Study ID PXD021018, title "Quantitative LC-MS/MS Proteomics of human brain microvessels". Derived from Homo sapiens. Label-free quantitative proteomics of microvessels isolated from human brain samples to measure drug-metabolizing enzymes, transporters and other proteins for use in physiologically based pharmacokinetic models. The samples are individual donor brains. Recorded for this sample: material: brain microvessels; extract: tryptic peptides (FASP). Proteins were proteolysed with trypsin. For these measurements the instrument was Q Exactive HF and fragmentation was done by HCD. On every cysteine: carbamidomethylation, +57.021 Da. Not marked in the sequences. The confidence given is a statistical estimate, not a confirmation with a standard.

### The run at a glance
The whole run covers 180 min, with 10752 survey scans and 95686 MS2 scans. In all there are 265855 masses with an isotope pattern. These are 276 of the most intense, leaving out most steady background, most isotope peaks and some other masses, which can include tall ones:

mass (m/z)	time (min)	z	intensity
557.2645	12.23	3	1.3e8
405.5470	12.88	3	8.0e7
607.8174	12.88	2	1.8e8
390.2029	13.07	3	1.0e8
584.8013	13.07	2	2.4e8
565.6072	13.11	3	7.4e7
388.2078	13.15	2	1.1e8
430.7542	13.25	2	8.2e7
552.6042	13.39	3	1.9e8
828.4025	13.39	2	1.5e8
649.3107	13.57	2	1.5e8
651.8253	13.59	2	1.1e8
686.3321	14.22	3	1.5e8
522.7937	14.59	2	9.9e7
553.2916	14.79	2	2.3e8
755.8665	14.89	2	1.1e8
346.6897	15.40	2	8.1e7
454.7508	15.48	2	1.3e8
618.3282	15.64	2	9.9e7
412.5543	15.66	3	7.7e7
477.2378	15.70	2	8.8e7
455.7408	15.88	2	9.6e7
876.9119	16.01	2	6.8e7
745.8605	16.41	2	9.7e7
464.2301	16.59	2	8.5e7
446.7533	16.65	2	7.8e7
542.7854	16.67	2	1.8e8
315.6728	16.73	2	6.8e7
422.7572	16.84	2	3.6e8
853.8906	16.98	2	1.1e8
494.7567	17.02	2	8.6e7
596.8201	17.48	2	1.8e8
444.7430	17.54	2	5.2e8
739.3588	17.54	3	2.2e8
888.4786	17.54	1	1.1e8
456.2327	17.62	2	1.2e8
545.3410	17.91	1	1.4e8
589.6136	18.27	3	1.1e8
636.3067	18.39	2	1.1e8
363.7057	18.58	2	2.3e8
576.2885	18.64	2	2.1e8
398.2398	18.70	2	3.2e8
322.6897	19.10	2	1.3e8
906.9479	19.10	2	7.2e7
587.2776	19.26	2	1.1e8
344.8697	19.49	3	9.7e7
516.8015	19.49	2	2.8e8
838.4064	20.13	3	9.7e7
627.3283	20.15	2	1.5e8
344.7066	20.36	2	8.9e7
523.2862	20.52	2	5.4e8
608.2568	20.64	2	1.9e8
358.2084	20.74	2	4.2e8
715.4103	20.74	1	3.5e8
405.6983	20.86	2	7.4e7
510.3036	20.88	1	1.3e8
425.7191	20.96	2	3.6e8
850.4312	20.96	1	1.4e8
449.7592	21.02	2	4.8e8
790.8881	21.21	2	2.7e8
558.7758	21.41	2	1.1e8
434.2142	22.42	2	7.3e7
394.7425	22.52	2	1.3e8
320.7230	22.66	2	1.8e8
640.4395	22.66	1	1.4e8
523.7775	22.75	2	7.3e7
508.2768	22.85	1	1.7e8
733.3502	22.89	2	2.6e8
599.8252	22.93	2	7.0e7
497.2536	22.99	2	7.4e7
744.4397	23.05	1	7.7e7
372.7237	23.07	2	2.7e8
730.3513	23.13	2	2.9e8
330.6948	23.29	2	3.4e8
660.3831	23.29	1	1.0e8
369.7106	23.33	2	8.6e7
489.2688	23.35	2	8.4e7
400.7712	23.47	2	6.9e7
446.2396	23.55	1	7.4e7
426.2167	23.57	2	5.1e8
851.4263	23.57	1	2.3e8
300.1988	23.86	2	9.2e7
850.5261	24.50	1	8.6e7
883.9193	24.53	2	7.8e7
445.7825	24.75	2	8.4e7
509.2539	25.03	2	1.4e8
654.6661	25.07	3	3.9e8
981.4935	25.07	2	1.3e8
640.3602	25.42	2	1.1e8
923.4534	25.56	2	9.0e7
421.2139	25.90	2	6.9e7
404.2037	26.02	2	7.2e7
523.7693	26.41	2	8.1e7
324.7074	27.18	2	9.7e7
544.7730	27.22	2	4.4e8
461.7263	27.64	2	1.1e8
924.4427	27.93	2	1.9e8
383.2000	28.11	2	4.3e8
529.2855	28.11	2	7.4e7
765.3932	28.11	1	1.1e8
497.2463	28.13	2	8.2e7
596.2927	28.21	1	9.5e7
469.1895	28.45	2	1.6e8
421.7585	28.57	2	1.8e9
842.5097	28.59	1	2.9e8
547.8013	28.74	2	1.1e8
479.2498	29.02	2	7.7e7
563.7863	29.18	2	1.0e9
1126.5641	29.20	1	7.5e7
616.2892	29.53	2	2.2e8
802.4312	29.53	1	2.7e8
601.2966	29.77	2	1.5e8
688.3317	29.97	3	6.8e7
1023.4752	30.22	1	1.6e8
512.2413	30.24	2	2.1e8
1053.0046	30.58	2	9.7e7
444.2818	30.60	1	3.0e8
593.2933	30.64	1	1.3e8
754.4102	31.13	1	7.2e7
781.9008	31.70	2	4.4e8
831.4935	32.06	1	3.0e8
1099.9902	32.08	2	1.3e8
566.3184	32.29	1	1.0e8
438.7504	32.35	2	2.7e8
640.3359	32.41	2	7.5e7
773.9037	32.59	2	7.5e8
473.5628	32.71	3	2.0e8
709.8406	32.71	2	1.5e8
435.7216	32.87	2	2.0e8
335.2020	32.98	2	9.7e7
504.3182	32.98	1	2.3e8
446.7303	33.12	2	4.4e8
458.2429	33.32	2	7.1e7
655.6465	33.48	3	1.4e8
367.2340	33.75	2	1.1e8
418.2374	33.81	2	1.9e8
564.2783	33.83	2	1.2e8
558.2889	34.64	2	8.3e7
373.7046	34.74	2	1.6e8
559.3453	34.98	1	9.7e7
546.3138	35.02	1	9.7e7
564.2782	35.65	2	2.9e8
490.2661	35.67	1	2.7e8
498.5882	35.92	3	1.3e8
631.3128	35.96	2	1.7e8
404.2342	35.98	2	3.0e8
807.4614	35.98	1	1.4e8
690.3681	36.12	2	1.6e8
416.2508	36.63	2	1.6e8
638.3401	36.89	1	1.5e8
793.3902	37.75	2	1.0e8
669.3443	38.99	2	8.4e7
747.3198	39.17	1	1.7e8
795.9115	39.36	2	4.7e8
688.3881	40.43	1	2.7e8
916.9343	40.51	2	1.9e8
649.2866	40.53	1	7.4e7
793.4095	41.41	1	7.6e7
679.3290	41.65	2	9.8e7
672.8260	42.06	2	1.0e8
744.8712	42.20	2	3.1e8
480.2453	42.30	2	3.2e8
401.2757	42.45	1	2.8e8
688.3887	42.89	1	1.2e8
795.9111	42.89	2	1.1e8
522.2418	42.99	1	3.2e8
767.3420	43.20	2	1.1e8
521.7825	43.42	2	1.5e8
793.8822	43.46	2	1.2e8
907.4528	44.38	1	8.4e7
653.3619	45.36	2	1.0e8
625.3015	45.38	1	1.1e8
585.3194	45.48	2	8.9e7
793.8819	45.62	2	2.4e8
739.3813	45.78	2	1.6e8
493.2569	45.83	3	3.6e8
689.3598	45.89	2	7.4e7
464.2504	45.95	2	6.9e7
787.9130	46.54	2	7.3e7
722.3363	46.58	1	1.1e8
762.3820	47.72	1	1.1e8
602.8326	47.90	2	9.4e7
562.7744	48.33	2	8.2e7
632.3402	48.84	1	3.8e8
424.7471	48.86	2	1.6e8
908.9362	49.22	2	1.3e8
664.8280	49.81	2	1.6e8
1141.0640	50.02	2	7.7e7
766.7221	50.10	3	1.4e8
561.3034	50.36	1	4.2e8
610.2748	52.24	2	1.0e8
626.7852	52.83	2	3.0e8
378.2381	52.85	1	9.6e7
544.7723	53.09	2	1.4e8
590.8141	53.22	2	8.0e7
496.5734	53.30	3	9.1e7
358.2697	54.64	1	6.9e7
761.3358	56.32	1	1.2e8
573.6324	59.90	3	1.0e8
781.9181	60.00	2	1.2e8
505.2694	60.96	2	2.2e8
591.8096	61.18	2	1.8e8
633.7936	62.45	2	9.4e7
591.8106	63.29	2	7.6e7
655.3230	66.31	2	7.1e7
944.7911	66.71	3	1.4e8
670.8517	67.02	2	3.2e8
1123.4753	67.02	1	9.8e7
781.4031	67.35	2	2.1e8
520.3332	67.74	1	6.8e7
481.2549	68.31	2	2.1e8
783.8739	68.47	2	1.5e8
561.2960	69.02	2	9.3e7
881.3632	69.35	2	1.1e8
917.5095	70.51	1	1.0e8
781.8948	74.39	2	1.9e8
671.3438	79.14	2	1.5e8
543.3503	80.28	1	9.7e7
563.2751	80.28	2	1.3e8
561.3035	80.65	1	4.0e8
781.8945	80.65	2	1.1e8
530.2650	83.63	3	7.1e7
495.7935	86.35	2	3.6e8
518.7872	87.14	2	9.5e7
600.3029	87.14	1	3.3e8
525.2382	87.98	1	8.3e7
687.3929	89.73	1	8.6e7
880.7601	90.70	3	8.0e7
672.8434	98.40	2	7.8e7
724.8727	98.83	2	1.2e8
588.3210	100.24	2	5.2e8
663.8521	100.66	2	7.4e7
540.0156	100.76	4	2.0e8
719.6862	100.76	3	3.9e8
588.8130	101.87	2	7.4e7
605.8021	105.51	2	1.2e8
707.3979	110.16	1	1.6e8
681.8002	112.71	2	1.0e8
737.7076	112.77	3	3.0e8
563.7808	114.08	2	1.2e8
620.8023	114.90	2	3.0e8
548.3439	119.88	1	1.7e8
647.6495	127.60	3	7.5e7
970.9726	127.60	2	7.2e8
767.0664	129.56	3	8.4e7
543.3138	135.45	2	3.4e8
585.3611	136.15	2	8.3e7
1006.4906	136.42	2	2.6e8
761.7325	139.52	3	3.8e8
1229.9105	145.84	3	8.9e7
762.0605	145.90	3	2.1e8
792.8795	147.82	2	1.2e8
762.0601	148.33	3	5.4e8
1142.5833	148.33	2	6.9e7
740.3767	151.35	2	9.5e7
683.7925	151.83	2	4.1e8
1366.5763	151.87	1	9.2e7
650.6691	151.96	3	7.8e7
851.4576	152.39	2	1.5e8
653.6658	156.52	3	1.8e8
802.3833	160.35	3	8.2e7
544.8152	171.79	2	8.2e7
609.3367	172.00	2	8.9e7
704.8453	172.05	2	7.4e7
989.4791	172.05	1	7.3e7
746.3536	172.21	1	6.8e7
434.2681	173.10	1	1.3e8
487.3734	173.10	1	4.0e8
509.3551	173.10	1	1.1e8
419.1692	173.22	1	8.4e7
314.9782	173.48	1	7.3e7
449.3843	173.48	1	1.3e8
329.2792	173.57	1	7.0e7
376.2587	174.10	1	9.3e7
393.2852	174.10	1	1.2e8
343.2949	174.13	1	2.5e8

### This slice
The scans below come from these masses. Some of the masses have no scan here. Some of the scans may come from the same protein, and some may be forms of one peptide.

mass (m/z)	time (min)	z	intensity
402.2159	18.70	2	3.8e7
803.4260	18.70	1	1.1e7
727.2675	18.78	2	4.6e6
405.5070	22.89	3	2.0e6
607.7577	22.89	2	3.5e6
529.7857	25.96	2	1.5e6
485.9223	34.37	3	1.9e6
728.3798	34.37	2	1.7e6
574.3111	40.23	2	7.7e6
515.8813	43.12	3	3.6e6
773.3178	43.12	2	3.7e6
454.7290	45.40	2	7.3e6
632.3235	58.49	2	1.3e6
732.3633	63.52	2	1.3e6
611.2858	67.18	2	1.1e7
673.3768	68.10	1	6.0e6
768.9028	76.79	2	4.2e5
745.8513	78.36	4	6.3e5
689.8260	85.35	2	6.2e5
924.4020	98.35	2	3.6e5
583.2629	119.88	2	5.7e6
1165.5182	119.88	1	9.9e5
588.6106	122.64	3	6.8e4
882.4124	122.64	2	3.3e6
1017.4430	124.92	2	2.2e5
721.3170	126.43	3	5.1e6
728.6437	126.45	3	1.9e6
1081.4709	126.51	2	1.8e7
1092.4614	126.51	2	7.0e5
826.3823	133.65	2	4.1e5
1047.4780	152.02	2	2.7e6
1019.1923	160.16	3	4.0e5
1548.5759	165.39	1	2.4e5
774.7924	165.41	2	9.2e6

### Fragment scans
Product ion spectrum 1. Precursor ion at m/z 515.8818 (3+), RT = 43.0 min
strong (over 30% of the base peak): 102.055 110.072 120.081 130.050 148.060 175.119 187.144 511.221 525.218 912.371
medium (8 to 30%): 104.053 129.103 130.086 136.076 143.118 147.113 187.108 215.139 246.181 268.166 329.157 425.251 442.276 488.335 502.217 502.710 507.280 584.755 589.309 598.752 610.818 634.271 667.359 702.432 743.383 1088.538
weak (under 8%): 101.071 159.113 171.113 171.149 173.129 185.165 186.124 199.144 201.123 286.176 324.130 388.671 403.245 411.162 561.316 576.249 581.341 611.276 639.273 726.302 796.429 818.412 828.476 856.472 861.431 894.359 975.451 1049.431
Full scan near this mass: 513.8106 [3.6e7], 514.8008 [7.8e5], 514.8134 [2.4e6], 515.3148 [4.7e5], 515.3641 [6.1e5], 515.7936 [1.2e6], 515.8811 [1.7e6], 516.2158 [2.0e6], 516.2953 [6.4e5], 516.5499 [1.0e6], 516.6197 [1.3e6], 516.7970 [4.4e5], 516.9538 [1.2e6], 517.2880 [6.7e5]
Identified fragments: 110.072: immonium H, 148.060: y1, 525.218: b10^2, 130.050: y1-18, 120.081: immonium F, 102.055: immonium E, 912.371: b9, 104.053: immonium M, 598.752: b11^2, 634.271: y5, 173.129: int SL-28, 726.302: b7, 894.359: b9-18, 1049.431: b10, 411.162: b4, 201.123: int SL, 611.276: b6, 324.130: int GEH
First choice: GSEHSLDGEHFAME [99%]
Protein: Carbonic anhydrase 4 (CA4, P22748)

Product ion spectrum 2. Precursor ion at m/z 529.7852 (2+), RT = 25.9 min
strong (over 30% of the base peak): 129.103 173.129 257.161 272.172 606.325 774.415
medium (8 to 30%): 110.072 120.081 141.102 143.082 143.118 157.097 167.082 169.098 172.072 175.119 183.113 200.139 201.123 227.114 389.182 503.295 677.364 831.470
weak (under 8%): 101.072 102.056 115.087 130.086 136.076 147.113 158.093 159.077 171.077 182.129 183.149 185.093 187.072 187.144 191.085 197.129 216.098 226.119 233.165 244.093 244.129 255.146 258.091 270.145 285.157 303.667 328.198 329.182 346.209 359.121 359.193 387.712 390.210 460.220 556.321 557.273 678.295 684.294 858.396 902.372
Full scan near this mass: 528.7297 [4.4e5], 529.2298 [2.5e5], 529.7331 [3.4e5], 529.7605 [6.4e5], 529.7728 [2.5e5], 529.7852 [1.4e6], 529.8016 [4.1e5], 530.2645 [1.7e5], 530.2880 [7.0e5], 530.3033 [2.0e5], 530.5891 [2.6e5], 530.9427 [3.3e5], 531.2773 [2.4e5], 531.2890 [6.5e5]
Identified fragments: 606.325: y5, 129.103: y1-18, 774.415: y7, 257.161: a4, 172.072: b3, 389.182: int PYQ, 201.123: y2-17, 200.139: y2-18, 677.364: y6, 136.076: immonium Y, 346.209: y3, 460.220: int APYQ, 329.182: y3-17, 147.113: y1, 101.072: immonium Q, 387.712: y7^2, 328.198: y3-18, 557.273: int PAPYQ, 285.157: b4, 130.086: y1-17, 303.667: y5^2
First choice: GGGLPAPYQAK [99%]
Protein: Carbonic anhydrase 4 (CA4, P22748)

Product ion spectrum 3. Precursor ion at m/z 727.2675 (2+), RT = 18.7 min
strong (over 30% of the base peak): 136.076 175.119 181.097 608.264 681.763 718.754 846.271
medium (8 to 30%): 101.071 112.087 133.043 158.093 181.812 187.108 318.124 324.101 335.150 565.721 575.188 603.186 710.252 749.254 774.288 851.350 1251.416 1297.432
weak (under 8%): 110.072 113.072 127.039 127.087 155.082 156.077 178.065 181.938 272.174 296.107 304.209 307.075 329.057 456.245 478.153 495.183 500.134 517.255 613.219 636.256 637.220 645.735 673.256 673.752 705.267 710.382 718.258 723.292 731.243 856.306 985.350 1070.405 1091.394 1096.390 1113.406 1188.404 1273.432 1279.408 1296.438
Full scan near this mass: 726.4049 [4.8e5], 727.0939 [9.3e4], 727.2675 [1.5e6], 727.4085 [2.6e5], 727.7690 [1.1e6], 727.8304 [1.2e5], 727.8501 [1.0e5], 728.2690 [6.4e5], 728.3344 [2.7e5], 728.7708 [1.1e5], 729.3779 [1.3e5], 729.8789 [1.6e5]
Identified fragments: 846.271: b6, 608.264: y4, 136.076: immonium Y, 175.119: y1, 718.754: precursor-17^2, 112.087: immonium R-17, 324.101: b2, 603.186: b4, 851.350: y6, 575.188: a4, 335.150: y2, 133.043: immonium C(cam), 101.071: immonium Q, 565.721: y8^2, 1251.416: a9, 158.093: y1-17, 318.124: y2-17, 1113.406: y8-17, 645.735: y9^2, 985.350: y7-17, 1279.408: b9, 296.107: a2, 723.292: y5, 495.183: y3, 1273.432: y9-17, 731.243: b5, 478.153: y3-17, 637.220: y9-17^2, 718.258: precursor-18^2
First choice: YCQEQDLCCR plus a sodium ion in place of a proton (+21.982 Da), site not determined [90%]
Protein: Tubulointerstitial nephritis antigen-like (TINAGL1, Q9GZM7)

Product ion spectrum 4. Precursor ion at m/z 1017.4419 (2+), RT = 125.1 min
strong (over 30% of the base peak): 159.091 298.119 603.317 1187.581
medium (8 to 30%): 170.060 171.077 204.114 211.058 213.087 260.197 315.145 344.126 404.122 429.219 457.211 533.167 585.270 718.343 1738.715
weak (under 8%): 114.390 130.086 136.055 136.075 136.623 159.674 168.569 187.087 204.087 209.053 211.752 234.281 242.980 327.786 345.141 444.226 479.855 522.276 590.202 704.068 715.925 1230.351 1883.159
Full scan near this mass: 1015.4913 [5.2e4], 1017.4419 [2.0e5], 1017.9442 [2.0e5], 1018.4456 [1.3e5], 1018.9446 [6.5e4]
Identified fragments: 603.317: y5, 159.091: immonium W, 1187.581: y10, 298.119: b2-17, 585.270: int PCLVD, 718.343: y6, 344.126: int PDM, 315.145: b2, 213.087: int DP, 404.122: int QCD, 533.167: int CDQE, 260.197: y2, 457.211: int PDMI, 590.202: b4, 130.086: y1-17
First choice: WQCDQEPCLVDPDMIK [90%]
Protein: Tubulointerstitial nephritis antigen-like (TINAGL1, Q9GZM7)

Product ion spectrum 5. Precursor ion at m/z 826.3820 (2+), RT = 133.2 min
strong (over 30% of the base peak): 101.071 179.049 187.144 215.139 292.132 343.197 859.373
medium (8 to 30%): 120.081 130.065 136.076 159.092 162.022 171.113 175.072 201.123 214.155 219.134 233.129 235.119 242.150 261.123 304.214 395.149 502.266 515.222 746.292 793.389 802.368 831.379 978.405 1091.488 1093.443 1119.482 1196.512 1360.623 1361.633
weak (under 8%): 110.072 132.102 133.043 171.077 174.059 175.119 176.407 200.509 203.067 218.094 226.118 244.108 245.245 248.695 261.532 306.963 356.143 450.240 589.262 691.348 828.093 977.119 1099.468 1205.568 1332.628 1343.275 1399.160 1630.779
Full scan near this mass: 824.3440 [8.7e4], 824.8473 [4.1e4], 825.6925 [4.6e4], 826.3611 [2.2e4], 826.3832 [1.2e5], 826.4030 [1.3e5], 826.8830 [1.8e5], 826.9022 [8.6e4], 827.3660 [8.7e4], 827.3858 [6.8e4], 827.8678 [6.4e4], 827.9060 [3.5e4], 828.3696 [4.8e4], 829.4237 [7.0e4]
Identified fragments: 179.049: y1, 859.373: b8, 292.132: y2, 242.150: int LGA, 831.379: a8, 1091.488: a10, 1361.633: b13 13C, 746.292: b7, 1360.623: b13, 1119.482: b10, 502.266: int PYLGA, 136.076: immonium Y, 515.222: b5, 793.389: y7, 1332.628: a13, 133.043: immonium C(cam)
First choice: GRADDCALPYLGAIC [90%]
Protein: Tubulointerstitial nephritis antigen-like (TINAGL1, Q9GZM7)

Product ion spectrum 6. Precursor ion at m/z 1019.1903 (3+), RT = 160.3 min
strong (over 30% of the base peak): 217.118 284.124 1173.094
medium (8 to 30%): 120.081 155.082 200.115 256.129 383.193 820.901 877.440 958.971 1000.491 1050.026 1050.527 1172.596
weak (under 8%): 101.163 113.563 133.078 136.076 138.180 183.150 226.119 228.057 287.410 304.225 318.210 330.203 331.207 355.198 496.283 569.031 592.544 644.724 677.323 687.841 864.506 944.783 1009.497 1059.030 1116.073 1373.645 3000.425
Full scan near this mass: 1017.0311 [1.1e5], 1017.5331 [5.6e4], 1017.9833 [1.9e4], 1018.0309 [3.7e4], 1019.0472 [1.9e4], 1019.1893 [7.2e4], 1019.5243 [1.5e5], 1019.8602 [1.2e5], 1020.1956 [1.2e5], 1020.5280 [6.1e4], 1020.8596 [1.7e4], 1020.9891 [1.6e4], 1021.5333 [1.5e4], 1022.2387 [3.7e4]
Identified fragments: 217.118: y2, 284.124: int PGE, 1173.094: b21^2 13C, 155.082: int PG, 1000.491: b18-18^2, 877.440: b16^2, 383.193: int PGEV, 1050.527: b19-17^2, 820.901: b15^2, 1172.596: b21^2, 1050.026: b19-18^2, 958.971: b17^2, 136.076: immonium Y, 1009.497: b18^2, 1059.030: b19^2, 687.841: b13^2, 330.203: y3
First choice: LGTIRPSSSVMNMHEIYTVLNPGEVLPT [90%]
Protein: Tubulointerstitial nephritis antigen-like (TINAGL1, Q9GZM7)

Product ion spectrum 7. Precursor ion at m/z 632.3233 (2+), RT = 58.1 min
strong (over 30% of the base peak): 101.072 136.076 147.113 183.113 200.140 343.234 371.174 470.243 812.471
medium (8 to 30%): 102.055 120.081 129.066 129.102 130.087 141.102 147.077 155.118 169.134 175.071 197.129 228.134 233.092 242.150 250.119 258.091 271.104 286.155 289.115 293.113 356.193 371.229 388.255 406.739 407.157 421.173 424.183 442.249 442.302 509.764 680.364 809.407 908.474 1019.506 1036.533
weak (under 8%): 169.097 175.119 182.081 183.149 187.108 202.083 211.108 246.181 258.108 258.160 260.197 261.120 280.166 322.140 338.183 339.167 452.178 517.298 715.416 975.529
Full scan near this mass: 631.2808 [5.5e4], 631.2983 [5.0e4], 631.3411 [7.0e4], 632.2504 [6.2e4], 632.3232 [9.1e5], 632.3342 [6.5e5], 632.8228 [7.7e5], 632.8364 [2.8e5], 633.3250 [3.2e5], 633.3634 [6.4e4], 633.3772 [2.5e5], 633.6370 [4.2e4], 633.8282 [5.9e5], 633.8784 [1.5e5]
Identified fragments: 343.234: y3, 371.174: int PCL, 812.471: y7, 470.243: int PCLV, 147.113: y1, 136.076: immonium Y, 129.102: y1-18, 289.115: b3, 406.739: y7^2, 147.077: a2, 130.087: y1-17, 175.071: b2, 424.183: a4, 271.104: b3-18, 442.302: y4, 246.181: y2, 261.120: a3, 715.416: y6, 452.178: b4, 975.529: y8
First choice: SSNYPCLVPVK [99%]
Protein: Carbonic anhydrase 4 (CA4, P22748)

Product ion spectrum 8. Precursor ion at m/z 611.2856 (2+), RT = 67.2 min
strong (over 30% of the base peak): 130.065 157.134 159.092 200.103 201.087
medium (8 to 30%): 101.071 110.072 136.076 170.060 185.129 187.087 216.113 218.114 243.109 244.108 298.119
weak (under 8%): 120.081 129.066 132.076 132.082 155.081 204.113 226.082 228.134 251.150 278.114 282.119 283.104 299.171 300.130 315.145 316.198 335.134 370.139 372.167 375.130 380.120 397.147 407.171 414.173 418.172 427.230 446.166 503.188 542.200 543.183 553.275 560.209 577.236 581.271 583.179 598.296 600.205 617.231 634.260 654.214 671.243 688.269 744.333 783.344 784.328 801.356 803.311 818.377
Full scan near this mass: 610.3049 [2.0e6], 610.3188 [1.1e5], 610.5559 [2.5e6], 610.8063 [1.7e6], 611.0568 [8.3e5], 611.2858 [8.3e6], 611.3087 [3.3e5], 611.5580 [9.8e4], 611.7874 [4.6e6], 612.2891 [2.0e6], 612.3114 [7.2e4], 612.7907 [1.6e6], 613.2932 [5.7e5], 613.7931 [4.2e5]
Identified fragments: 159.092: immonium W, 200.103: y2-18, 157.134: a2, 201.087: y2-17, 101.071: immonium Q, 244.108: int GW, 218.114: y2, 136.076: immonium Y, 243.109: int NQ, 185.129: b2, 216.113: int GW-28, 315.145: int WQ, 299.171: b3, 801.356: b8-17, 414.173: int NQGN, 300.130: int NQG, 407.171: int YGW, 335.134: int GNY, 581.271: b6-17, 598.296: b6, 372.167: int GWQ, 818.377: b8, 744.333: b7-17, 427.230: b4, 278.114: int NY, 228.134: int IN
First choice: AINQGNYGWQA [99%]
Protein: Tubulointerstitial nephritis antigen-like (TINAGL1, Q9GZM7)

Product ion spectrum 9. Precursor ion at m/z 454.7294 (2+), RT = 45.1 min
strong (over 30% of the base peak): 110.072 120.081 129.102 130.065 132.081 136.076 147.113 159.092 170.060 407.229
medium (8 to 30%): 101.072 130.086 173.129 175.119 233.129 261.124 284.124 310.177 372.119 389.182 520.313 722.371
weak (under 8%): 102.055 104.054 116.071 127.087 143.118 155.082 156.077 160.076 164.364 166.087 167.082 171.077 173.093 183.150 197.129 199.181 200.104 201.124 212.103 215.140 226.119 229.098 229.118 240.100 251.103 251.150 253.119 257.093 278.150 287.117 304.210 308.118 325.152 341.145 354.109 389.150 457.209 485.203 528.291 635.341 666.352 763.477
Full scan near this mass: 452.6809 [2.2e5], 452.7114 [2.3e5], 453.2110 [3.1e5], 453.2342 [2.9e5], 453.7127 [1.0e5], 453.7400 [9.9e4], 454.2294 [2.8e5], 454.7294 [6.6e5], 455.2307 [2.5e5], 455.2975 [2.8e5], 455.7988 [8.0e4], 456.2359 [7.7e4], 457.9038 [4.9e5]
Identified fragments: 159.092: immonium W, 407.229: y3, 147.113: y1, 136.076: immonium Y, 129.102: y1-18, 130.086: y1-17, 310.177: y2, 722.371: y6, 520.313: y4, 635.341: y5, 389.150: b3
First choice: WSDLPYK [99%]
Protein: Carbonic anhydrase 4 (CA4, P22748)

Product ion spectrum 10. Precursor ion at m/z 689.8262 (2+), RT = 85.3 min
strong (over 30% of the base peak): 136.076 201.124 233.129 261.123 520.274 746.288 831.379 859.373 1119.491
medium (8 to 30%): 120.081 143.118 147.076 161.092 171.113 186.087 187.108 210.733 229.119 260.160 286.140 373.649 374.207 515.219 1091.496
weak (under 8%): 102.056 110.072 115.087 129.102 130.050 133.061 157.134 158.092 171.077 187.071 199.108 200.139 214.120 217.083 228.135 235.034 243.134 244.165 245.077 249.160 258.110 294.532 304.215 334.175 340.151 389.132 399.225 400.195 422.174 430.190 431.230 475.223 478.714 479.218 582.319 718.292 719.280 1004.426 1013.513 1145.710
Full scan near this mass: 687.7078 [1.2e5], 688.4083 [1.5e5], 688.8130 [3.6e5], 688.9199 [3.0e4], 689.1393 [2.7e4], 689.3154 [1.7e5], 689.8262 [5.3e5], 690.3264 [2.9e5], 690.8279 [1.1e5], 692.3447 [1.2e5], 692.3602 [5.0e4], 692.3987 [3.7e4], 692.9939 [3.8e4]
Against scan 5, this peptide measures about 273.11 Da lighter. Shared peaks include that scan's b5, b7, b8 and b10. Shifted by that mass: that scan's y7 to 520.274 (y5 here).
Identified fragments: 859.373: b8, 831.379: a8, 1119.491: b10, 746.288: b7, 520.274: y5, 136.076: immonium Y, 1091.496: a10, 374.207: int LPY, 515.219: b5, 260.160: y3, 147.076: y2, 373.649: b7^2, 400.195: b4, 479.218: b9^2 13C, 478.714: b9^2, 430.190: b8^2, 718.292: a7, 431.230: int PYLG, 334.175: int YLG
First choice: GRADDCALPYLGA [99%]
Protein: Tubulointerstitial nephritis antigen-like (TINAGL1, Q9GZM7)

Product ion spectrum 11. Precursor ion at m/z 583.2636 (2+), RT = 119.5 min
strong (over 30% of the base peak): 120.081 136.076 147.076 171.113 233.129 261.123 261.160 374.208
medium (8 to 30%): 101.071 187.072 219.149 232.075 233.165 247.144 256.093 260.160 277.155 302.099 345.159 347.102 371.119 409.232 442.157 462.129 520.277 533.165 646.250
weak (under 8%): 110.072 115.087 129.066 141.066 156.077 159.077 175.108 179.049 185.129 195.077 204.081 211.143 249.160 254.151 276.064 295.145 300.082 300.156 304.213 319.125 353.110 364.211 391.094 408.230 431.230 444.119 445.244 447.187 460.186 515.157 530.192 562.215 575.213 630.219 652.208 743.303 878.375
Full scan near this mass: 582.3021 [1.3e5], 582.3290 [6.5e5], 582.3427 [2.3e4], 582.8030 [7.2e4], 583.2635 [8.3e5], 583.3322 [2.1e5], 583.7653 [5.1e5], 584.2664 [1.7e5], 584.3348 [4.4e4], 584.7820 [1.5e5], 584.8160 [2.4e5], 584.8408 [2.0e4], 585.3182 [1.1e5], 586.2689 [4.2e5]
Compared with scan 10, the neutral mass is about 213.13 Da lighter. The peaks in common include that scan's y2, y3 and y5. Shifted by that mass: that scan's b4 to 187.072 (b2 here), b5 to 302.099 (b3 here), b7 to 533.165 (b5 here), b8 to 646.250 (b6 here).
Identified fragments: 147.076: y2, 136.076: immonium Y, 374.208: int LPY, 520.277: y5, 646.250: b6, 533.165: b5, 347.102: int DCA, 260.160: y3, 345.159: int CAL, 462.129: b4, 302.099: b3, 187.072: b2, 460.186: int DCAL, 391.094: int DDC, 431.230: int PYLG, 129.066: y2-18, 743.303: b7, 444.119: b4-18, 159.077: a2, 445.244: int ALPY, 515.157: b5-18
First choice: ADDCALPYLGA [99%]
Protein: Tubulointerstitial nephritis antigen-like (TINAGL1, Q9GZM7)

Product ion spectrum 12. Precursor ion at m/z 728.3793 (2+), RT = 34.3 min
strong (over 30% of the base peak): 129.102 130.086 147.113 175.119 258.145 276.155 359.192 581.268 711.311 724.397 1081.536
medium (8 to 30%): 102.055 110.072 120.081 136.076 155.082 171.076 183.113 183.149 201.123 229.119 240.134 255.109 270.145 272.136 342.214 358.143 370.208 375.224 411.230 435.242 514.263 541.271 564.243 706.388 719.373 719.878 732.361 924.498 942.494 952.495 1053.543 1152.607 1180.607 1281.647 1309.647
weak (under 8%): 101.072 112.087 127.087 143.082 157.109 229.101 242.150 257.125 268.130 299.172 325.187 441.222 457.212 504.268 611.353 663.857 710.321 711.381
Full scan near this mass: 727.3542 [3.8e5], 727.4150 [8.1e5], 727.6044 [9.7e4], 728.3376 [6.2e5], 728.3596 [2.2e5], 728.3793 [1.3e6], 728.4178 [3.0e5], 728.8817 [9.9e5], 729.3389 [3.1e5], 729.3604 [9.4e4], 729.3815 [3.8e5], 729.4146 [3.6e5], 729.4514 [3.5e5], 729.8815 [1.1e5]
Identified fragments: 1081.536: b9, 147.113: y1, 258.145: y2-18, 129.102: y1-18, 130.086: y1-17, 276.155: y2, 724.397: b6, 102.055: a1, 1309.647: b11, 201.123: a2, 375.224: y3, 358.143: int PME, 952.495: b8, 1053.543: a9, 1180.607: b10, 732.361: y6, 719.878: precursor-18^2 13C, 411.230: b7^2, 719.373: precursor-18^2, 1152.607: a10, 706.388: b6-18, 1281.647: a11, 541.271: b9^2, 924.498: a8, 229.119: b2, 942.494: y8, 514.263: b4, 457.212: int PMEV, 663.857: y11^2, 229.101: int PM, 112.087: immonium R-17, 504.268: y4
First choice: EVERPLPMEVEK [99%]
Protein: Hepatoma-derived growth factor (HDGF, P51858)

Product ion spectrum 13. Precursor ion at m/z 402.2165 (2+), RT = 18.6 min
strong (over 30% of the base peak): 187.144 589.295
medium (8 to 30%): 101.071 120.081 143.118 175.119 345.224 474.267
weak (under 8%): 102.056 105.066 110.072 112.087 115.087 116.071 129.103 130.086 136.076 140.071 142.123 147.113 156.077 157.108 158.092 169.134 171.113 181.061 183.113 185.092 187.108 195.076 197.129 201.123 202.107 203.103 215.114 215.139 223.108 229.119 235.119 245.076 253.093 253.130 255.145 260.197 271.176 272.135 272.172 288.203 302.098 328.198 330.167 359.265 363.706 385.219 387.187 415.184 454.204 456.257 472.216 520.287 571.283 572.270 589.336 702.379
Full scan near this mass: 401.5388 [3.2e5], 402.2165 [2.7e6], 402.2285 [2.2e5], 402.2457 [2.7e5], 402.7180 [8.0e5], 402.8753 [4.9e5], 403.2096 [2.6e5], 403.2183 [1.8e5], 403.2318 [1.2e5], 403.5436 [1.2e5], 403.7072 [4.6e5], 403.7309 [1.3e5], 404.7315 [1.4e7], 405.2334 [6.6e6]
Identified fragments: 187.144: a2, 589.295: y5, 474.267: y4, 175.119: y1, 345.224: y3, 143.118: int GI-28, 215.139: b2, 302.098: int DEG, 702.379: y6, 158.092: y1-17, 328.198: y3-17, 572.270: y5-17, 456.257: y4-18, 201.123: int LD-28, 288.203: y2, 229.119: int LD, 571.283: y5-18, 271.176: y2-17, 171.113: int GI, 102.056: immonium E, 245.076: int DE, 112.087: immonium R-17, 330.167: b3, 197.129: b2-18, 157.108: y1-18, 415.184: int LDEG
First choice: TLDEGIR [99%]
Protein: Tubulointerstitial nephritis antigen-like (TINAGL1, Q9GZM7)

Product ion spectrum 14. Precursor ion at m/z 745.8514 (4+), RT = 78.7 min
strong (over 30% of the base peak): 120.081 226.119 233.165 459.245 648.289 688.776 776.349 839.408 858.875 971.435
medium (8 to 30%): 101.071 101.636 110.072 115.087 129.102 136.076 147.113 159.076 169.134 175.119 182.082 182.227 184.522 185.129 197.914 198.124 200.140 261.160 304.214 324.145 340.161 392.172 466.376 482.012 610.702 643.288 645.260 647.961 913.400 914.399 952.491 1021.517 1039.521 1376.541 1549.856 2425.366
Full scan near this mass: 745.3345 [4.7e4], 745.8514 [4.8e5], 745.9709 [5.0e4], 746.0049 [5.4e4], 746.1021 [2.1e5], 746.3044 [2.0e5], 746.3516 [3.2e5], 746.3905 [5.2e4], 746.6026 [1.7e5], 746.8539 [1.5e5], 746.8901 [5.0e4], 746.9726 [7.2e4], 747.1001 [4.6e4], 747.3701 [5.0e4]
Identified fragments: 688.776: y11^2, 839.408: b8, 648.289: y5, 226.119: int PQ, 776.349: y6, 971.435: y16^2, 858.875: y14^2, 110.072: immonium H, 643.288: b6, 340.161: int PQN, 1021.517: b10-18, 1376.541: y11, 952.491: b9, 198.124: int PQ-28, 392.172: y3, 101.071: immonium Q, 914.399: y15-17^2, 913.400: y7, 1039.521: b10, 645.260: y10^2, 647.961: y16^3, 175.119: y1
First choice: SLGHM[Oxidation]TPVLSPQNLLSCDTHQQQGCR [90%]
Protein: Tubulointerstitial nephritis antigen-like (TINAGL1, Q9GZM7)

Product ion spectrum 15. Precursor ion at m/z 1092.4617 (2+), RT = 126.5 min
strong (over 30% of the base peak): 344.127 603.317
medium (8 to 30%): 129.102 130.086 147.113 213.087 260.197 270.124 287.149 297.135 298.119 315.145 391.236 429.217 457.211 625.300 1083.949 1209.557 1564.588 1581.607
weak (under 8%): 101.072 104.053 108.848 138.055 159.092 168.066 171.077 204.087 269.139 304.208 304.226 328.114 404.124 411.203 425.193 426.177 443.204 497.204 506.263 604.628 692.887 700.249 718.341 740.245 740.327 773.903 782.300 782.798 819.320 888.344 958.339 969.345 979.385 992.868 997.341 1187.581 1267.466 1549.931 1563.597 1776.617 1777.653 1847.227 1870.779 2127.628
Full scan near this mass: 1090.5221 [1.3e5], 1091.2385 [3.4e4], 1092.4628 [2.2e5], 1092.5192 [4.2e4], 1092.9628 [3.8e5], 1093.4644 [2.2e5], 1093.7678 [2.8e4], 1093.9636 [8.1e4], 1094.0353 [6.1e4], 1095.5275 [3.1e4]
Relative to scan 4, this peptide measures about 150.04 Da heavier. Shared peaks include scan 4's y2, y5, y6 and y10. Shifted by that mass: scan 4's b4 to 740.245 (b5 here).
Identified fragments: 603.317: y5, 344.127: int PDM, 1581.607: b12, 213.087: int DP, 147.113: y1, 391.236: y3, 1564.588: b12-17, 129.102: y1-18, 287.149: a2, 260.197: y2, 130.086: y1-17, 457.211: int PDMI, 1083.949: precursor-17^2, 298.119: b2-17, 297.135: b2-18, 315.145: b2, 328.114: int DPD, 443.204: b3, 1187.581: y10, 997.341: b7, 426.177: b3-17, 1563.597: b12-18, 740.245: b5, 718.341: y6, 101.072: a1, 425.193: b3-18, 506.263: y4, 159.092: immonium W, 969.345: a7, 104.053: immonium M
First choice: QWQCDQEPCLVDPDMIK + a sodium ion in place of a proton (+21.982 Da) (site open) [90%]
Protein: Tubulointerstitial nephritis antigen-like (TINAGL1, Q9GZM7)

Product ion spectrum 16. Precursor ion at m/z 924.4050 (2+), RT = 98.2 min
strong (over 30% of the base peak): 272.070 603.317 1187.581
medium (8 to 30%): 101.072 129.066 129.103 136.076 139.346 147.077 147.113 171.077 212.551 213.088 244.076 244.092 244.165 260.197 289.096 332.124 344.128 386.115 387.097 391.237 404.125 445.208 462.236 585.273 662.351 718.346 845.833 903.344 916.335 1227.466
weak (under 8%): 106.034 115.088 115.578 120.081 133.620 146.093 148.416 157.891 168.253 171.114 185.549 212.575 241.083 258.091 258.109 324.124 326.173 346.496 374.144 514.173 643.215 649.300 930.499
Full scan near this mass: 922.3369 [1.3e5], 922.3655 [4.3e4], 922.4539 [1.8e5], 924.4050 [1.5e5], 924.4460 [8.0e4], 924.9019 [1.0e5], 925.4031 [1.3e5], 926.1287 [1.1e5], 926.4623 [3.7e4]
Against scan 4, this peptide measures about 186.07 Da lighter. Shared peaks include scan 4's y2, y5, y6 and y10. Moved by the same mass: that scan's b4 to 404.125 (b3 here).
Identified fragments: 603.317: y5, 1187.581: y10, 272.070: b2-17, 344.128: int PDM, 147.113: y1, 404.125: b3, 387.097: b3-17, 718.346: y6, 213.088: int DP, 101.072: a1, 585.273: int PCLVD, 391.237: y3, 289.096: b2, 260.197: y2, 244.092: int DQ, 386.115: b3-18, 129.103: y1-18, 258.091: int PC, 930.499: y8, 514.173: b4-18, 643.215: b5-18, 258.109: int QE
First choice: QCDQEPCLVDPDMIK [99%]
Protein: Tubulointerstitial nephritis antigen-like (TINAGL1, Q9GZM7)

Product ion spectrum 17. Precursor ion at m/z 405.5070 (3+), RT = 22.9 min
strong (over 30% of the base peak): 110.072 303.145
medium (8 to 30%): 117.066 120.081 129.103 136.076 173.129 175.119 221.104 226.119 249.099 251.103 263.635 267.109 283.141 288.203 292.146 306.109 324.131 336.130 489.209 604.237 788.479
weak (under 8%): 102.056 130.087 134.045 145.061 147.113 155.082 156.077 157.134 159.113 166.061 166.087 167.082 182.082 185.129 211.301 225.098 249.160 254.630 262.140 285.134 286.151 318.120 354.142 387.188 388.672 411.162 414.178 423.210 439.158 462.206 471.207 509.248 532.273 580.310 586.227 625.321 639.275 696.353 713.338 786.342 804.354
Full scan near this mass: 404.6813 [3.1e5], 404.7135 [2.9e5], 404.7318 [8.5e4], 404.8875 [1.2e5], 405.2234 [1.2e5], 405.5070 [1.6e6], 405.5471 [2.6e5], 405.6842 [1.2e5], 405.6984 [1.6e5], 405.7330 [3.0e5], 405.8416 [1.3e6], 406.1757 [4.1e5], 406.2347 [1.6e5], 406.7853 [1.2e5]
Identified fragments: 110.072: immonium H, 303.145: y2, 120.081: immonium F, 117.066: a2, 489.209: y4, 604.237: y5, 336.130: int SEH-18, 324.131: int GEH, 804.354: y7, 285.134: y2-18, 145.061: b2, 354.142: int SEH, 439.158: int DGEH, 471.207: y8^2, 411.162: b4, 102.056: immonium E, 166.087: y1, 414.178: y3-18, 786.342: y7-18, 586.227: y5-18, 462.206: y8-18^2
First choice: GSEHSLDGEHF [99%]
Protein: Carbonic anhydrase 4 (CA4, P22748)

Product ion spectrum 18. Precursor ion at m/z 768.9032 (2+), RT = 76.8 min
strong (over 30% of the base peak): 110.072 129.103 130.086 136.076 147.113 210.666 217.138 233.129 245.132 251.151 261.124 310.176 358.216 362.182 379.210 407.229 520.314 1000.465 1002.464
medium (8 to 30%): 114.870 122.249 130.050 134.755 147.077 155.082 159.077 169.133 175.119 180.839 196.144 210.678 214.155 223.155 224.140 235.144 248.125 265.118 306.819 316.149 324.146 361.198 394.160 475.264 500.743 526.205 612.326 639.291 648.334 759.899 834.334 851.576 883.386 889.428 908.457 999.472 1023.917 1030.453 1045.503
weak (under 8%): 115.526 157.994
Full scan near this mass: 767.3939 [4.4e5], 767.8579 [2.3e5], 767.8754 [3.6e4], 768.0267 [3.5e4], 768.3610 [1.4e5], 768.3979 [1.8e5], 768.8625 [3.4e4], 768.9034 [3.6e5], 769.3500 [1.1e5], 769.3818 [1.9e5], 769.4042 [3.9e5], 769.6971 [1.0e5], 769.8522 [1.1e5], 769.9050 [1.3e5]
Relative to scan 9, the neutral mass is about 628.35 Da heavier. The peaks in common include scan 9's y1, y2, y3 and y4.
Identified fragments: 407.229: y3, 110.072: immonium H, 136.076: immonium Y, 147.113: y1, 130.086: y1-17, 233.129: int PY-28, 379.210: b3, 129.103: y1-18, 1000.465: b8-17, 251.151: int LH, 362.182: b3-17, 310.176: y2, 261.124: int PY, 520.314: y4, 1045.503: y8, 361.198: b3-18, 214.155: a2, 224.140: b2-18, 908.457: y7, 999.472: b8-18, 612.326: b5-17, 759.899: precursor-18^2, 475.264: b4-17, 648.334: y10^2, 316.149: int SDL, 223.155: int LH-28, 324.146: int HW, 526.205: int HWSD
First choice: QLHLHWSDLPYK [99%]
Protein: Carbonic anhydrase 4 (CA4, P22748)

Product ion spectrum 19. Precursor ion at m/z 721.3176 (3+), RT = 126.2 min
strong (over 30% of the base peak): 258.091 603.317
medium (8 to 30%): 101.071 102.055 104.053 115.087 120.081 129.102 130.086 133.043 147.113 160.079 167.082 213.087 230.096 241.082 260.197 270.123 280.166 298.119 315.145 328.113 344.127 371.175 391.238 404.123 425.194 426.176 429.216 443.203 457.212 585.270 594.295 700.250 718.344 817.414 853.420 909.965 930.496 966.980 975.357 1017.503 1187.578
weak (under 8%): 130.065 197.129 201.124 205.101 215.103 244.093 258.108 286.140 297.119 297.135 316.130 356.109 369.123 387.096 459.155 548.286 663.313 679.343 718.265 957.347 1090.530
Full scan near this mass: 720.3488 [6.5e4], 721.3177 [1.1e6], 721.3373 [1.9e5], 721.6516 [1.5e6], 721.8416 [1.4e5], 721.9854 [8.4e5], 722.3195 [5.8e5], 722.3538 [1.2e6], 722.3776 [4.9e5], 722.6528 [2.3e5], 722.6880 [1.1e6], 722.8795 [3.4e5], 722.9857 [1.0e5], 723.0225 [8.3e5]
Against scan 15, the neutral mass is about 21.98 Da lighter. The peaks in common include scan 15's b2, b3, y1, y2, y3, y5, y6 and y10. Moved by the same mass: scan 15's b5 to 718.265, b7 to 975.357.
Identified fragments: 603.317: y5, 258.091: int PC, 230.096: int PC-28, 817.414: y7, 344.127: int PDM, 718.344: y6, 426.176: b3-17, 147.113: y1, 930.496: y8, 102.055: immonium E, 213.087: int DP, 585.270: int PCLVD, 371.175: int PCL, 443.203: b3, 298.119: b2-17, 1187.578: y10, 404.123: int QCD, 391.238: y3, 594.295: y10^2, 457.212: int PDMI, 101.071: a1, 315.145: b2, 104.053: immonium M, 328.113: int DPD, 130.086: y1-17, 260.197: y2, 700.250: b5-18, 425.194: b3-18, 133.043: immonium C(cam), 975.357: b7, 129.102: y1-18, 957.347: b7-18, 1090.530: y9, 258.108: int QE, 297.135: b2-18, 459.155: int DPDM, 718.265: b5, 244.093: int DQ, 215.103: int VD
First choice: QWQCDQEPCLVDPDMIK [99%]
Protein: Tubulointerstitial nephritis antigen-like (TINAGL1, Q9GZM7)

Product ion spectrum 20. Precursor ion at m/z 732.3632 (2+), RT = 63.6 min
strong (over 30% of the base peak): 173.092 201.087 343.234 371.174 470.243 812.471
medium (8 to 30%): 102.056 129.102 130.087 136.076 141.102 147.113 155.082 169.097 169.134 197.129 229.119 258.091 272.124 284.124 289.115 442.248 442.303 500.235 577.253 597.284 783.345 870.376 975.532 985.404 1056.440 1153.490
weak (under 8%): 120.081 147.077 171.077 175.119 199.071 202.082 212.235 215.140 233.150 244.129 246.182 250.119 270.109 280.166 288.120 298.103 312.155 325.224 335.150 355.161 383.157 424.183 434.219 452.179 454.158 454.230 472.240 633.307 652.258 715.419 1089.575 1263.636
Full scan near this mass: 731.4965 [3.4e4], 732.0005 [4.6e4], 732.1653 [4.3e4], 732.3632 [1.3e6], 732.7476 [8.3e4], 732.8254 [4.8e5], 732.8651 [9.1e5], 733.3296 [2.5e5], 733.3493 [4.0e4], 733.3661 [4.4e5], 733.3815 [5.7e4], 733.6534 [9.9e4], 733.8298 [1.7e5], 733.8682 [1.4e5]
Relative to scan 7, this peptide measures about 200.08 Da heavier. The peaks in common include that scan's y1, y2, y3, y4, y6, y7 and y8. Moved by the same mass: scan 7's b4 to 652.258 (b6 here).
Identified fragments: 343.234: y3, 812.471: y7, 201.087: b2, 173.092: a2, 371.174: int PCL, 470.243: int PCLV, 147.113: y1, 197.129: int VP, 258.091: int PC, 102.056: immonium E, 169.134: int VP-28, 129.102: y1-18, 442.303: y4, 975.532: y8, 130.087: y1-17, 136.076: immonium Y, 289.115: int SSN, 652.258: b6, 246.182: y2, 1089.575: y9, 1263.636: y11, 270.109: b3-18, 202.082: int SN, 452.179: int SSNY, 325.224: y3-18, 288.120: b3, 715.419: y6
First choice: AESSNYPCLVPVK [99%]
Protein: Carbonic anhydrase 4 (CA4, P22748)

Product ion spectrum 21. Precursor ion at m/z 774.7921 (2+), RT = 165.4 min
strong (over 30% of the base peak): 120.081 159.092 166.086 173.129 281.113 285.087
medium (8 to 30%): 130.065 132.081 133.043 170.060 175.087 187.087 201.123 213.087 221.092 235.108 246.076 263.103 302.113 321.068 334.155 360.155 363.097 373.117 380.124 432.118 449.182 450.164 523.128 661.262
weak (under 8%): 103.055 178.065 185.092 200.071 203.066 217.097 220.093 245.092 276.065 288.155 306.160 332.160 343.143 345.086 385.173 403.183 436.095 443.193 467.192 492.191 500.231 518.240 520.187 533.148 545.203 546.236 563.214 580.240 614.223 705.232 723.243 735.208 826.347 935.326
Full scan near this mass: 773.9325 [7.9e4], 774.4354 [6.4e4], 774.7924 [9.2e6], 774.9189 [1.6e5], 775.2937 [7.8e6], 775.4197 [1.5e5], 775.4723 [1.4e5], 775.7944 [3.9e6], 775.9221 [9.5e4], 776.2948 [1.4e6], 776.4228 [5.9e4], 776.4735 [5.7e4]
Identified fragments: 120.081: immonium F, 159.092: immonium W, 166.086: y1, 173.129: a2, 281.113: y2, 213.087: int PD, 360.155: int PDF, 302.113: int WD, 201.123: b2, 661.262: int PDFWD, 373.117: int CPD, 263.103: y2-18, 363.097: int SDC, 321.068: int CC, 133.043: immonium C(cam), 449.182: y3-18, 334.155: int FW, 523.128: int SDCC, 546.236: int PDFW, 306.160: int FW-28, 705.232: b6-18, 520.187: int CPDF, 723.243: b6, 935.326: b8, 545.203: b5-18, 345.086: int SDC-18, 533.148: int DCCP, 403.183: b4, 436.095: int DCC, 563.214: b5, 276.065: int DC, 467.192: y3, 203.066: int SD, 185.092: int PD-28, 288.155: b3, 826.347: y6, 385.173: b4-18
First choice: TVSDCCPDFWDF [99%]
Protein: Tubulointerstitial nephritis antigen-like (TINAGL1, Q9GZM7)

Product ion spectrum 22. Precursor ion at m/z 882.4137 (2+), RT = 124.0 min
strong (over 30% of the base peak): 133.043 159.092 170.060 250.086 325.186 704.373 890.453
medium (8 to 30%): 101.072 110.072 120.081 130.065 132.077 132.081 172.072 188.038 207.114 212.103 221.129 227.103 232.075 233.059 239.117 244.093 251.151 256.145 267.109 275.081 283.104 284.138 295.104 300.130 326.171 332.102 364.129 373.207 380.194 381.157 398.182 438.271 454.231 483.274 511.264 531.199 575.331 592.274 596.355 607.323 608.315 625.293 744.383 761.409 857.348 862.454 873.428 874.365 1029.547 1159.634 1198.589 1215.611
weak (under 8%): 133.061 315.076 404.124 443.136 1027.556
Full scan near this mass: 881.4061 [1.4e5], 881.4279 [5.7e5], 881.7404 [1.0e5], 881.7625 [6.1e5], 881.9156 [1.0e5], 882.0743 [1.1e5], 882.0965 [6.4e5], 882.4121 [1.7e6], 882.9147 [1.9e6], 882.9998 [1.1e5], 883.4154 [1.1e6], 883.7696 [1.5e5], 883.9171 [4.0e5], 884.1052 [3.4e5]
Identified fragments: 250.086: y2, 159.092: immonium W, 133.043: immonium C(cam), 890.453: b7, 325.186: int PNL, 704.373: int PNLIHE, 364.129: y3, 267.109: int HE, 232.075: y2-18, 275.081: int NC, 874.365: y8, 761.409: b6, 212.103: int PN, 110.072: immonium H, 873.428: b7-17, 332.102: int GNC, 284.138: b2, 300.130: int QGN, 244.093: int DQ, 398.182: b3, 1215.611: b10, 438.271: int PNLI, 511.264: b4, 256.145: a2, 326.171: int PLD, 575.331: int PNLIH, 454.231: int PLDQ, 380.194: int IHE, 101.072: immonium Q, 857.348: y8-17, 862.454: a7, 744.383: b6-17, 625.293: int PLDQGN, 227.103: int EP, 1198.589: b10-17, 483.274: a4, 607.323: b5-17, 381.157: b3-17, 251.151: int IH, 608.315: b10^2, 172.072: int GN, 404.124: y4-17
First choice: WPNLIHEPLDQGNCA [99%]
Protein: Tubulointerstitial nephritis antigen-like (TINAGL1, Q9GZM7)

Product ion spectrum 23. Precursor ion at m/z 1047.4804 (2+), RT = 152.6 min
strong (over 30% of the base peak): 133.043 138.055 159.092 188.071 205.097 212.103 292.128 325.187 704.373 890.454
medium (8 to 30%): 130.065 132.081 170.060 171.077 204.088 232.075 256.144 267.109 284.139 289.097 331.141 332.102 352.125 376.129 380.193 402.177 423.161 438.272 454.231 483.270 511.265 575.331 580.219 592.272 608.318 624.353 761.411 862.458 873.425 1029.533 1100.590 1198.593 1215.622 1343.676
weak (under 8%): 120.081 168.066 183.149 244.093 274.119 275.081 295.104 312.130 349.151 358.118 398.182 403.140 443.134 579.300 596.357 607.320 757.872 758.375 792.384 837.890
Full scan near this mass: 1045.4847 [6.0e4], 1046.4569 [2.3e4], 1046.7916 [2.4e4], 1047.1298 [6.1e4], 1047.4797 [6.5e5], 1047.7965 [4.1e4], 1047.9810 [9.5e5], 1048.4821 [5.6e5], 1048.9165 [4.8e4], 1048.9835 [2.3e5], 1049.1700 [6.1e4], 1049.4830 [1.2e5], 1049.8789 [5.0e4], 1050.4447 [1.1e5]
Relative to scan 22, the neutral mass is about 330.13 Da heavier. Recurring here: scan 22's b2, b3, b4, b6, b7, b10 and b10^2. Shifted by that mass: scan 22's y2 to 580.219 (y5 here).
Identified fragments: 159.092: immonium W, 205.097: y1, 890.454: b7, 325.187: int PNL, 704.373: int PNLIHE, 292.128: y2, 212.103: int PN, 133.043: immonium C(cam), 267.109: int HE, 575.331: int PNLIH, 761.411: b6, 1215.622: b10, 232.075: int CA, 289.097: int CAG, 873.425: b7-17, 438.272: int PNLI, 380.193: int IHE, 331.141: y3-18, 511.265: b4, 624.353: b5, 1343.676: b11, 376.129: int CAGS, 483.270: a4, 1100.590: b9, 332.102: int GNC, 1198.593: b10-17, 580.219: y5, 454.231: int PLDQ, 862.458: a7, 608.318: b10^2, 402.177: y4-18, 256.144: a2, 284.139: b2, 398.182: b3, 596.357: a5, 244.093: int DQ, 275.081: int NC, 349.151: y3, 607.320: b5-17, 758.375: b13^2 13C, 757.872: b13^2, 274.119: y2-18, 837.890: b14^2, 403.140: int GNCA
First choice: WPNLIHEPLDQGNCAGSW [99%]
Protein: Tubulointerstitial nephritis antigen-like (TINAGL1, Q9GZM7)

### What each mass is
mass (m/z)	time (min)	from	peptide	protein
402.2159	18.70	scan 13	TLDEGIR	TINAGL1
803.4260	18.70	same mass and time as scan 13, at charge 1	TLDEGIR	TINAGL1
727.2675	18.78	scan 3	YCQEQDLCCR, carrying a sodium ion in place of a proton (+21.982 Da) at an undetermined site	TINAGL1
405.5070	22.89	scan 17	GSEHSLDGEHF	CA4
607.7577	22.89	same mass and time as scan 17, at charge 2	GSEHSLDGEHF	CA4
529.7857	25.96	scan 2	GGGLPAPYQAK	CA4
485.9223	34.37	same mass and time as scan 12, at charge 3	EVERPLPMEVEK	HDGF
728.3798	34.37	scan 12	EVERPLPMEVEK	HDGF
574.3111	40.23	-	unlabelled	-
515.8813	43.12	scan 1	GSEHSLDGEHFAME	CA4
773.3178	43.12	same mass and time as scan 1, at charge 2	GSEHSLDGEHFAME	CA4
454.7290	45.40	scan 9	WSDLPYK	CA4
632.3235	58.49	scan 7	SSNYPCLVPVK	CA4
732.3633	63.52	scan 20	AESSNYPCLVPVK	CA4
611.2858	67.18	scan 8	AINQGNYGWQA	TINAGL1
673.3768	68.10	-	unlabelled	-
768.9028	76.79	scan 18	QLHLHWSDLPYK	CA4
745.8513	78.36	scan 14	SLGHM[Oxidation]TPVLSPQNLLSCDTHQQQGCR	TINAGL1
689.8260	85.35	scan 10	GRADDCALPYLGA	TINAGL1
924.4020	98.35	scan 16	QCDQEPCLVDPDMIK	TINAGL1
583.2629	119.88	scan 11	ADDCALPYLGA	TINAGL1
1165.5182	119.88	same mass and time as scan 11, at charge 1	ADDCALPYLGA	TINAGL1
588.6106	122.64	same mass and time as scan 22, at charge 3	WPNLIHEPLDQGNCA	TINAGL1
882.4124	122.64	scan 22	WPNLIHEPLDQGNCA	TINAGL1
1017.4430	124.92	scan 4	WQCDQEPCLVDPDMIK	TINAGL1
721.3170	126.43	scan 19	QWQCDQEPCLVDPDMIK	TINAGL1
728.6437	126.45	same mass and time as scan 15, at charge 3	QWQCDQEPCLVDPDMIK, carrying a sodium ion in place of a proton (+21.982 Da) at an undetermined site	TINAGL1
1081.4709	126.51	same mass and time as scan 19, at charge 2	QWQCDQEPCLVDPDMIK	TINAGL1
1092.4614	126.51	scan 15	QWQCDQEPCLVDPDMIK with a sodium ion in place of a proton (+21.982 Da) (unlocalised)	TINAGL1
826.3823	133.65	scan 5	GRADDCALPYLGAIC	TINAGL1
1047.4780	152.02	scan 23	WPNLIHEPLDQGNCAGSW	TINAGL1
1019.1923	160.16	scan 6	LGTIRPSSSVMNMHEIYTVLNPGEVLPT	TINAGL1
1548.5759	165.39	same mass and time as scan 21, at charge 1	TVSDCCPDFWDF	TINAGL1
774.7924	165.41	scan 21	TVSDCCPDFWDF	TINAGL1

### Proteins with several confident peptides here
- Scans 1, 2, 7, 9, 17, 18 and 20: 7 peptides of Carbonic anhydrase 4 (CA4, P22748). These scans cover residues 29-41 and 102-138 of its 312 residues.
- Scans 3, 4, 5, 6, 8, 10, 11, 13, 14, 15, 16, 19, 21, 22 and 23: 14 peptides of Tubulointerstitial nephritis antigen-like (TINAGL1, Q9GZM7). These scans cover residues 47-71, 80-91, 132-159, 169-175, 178-205, 213-230 and 246-271 of its 467 residues.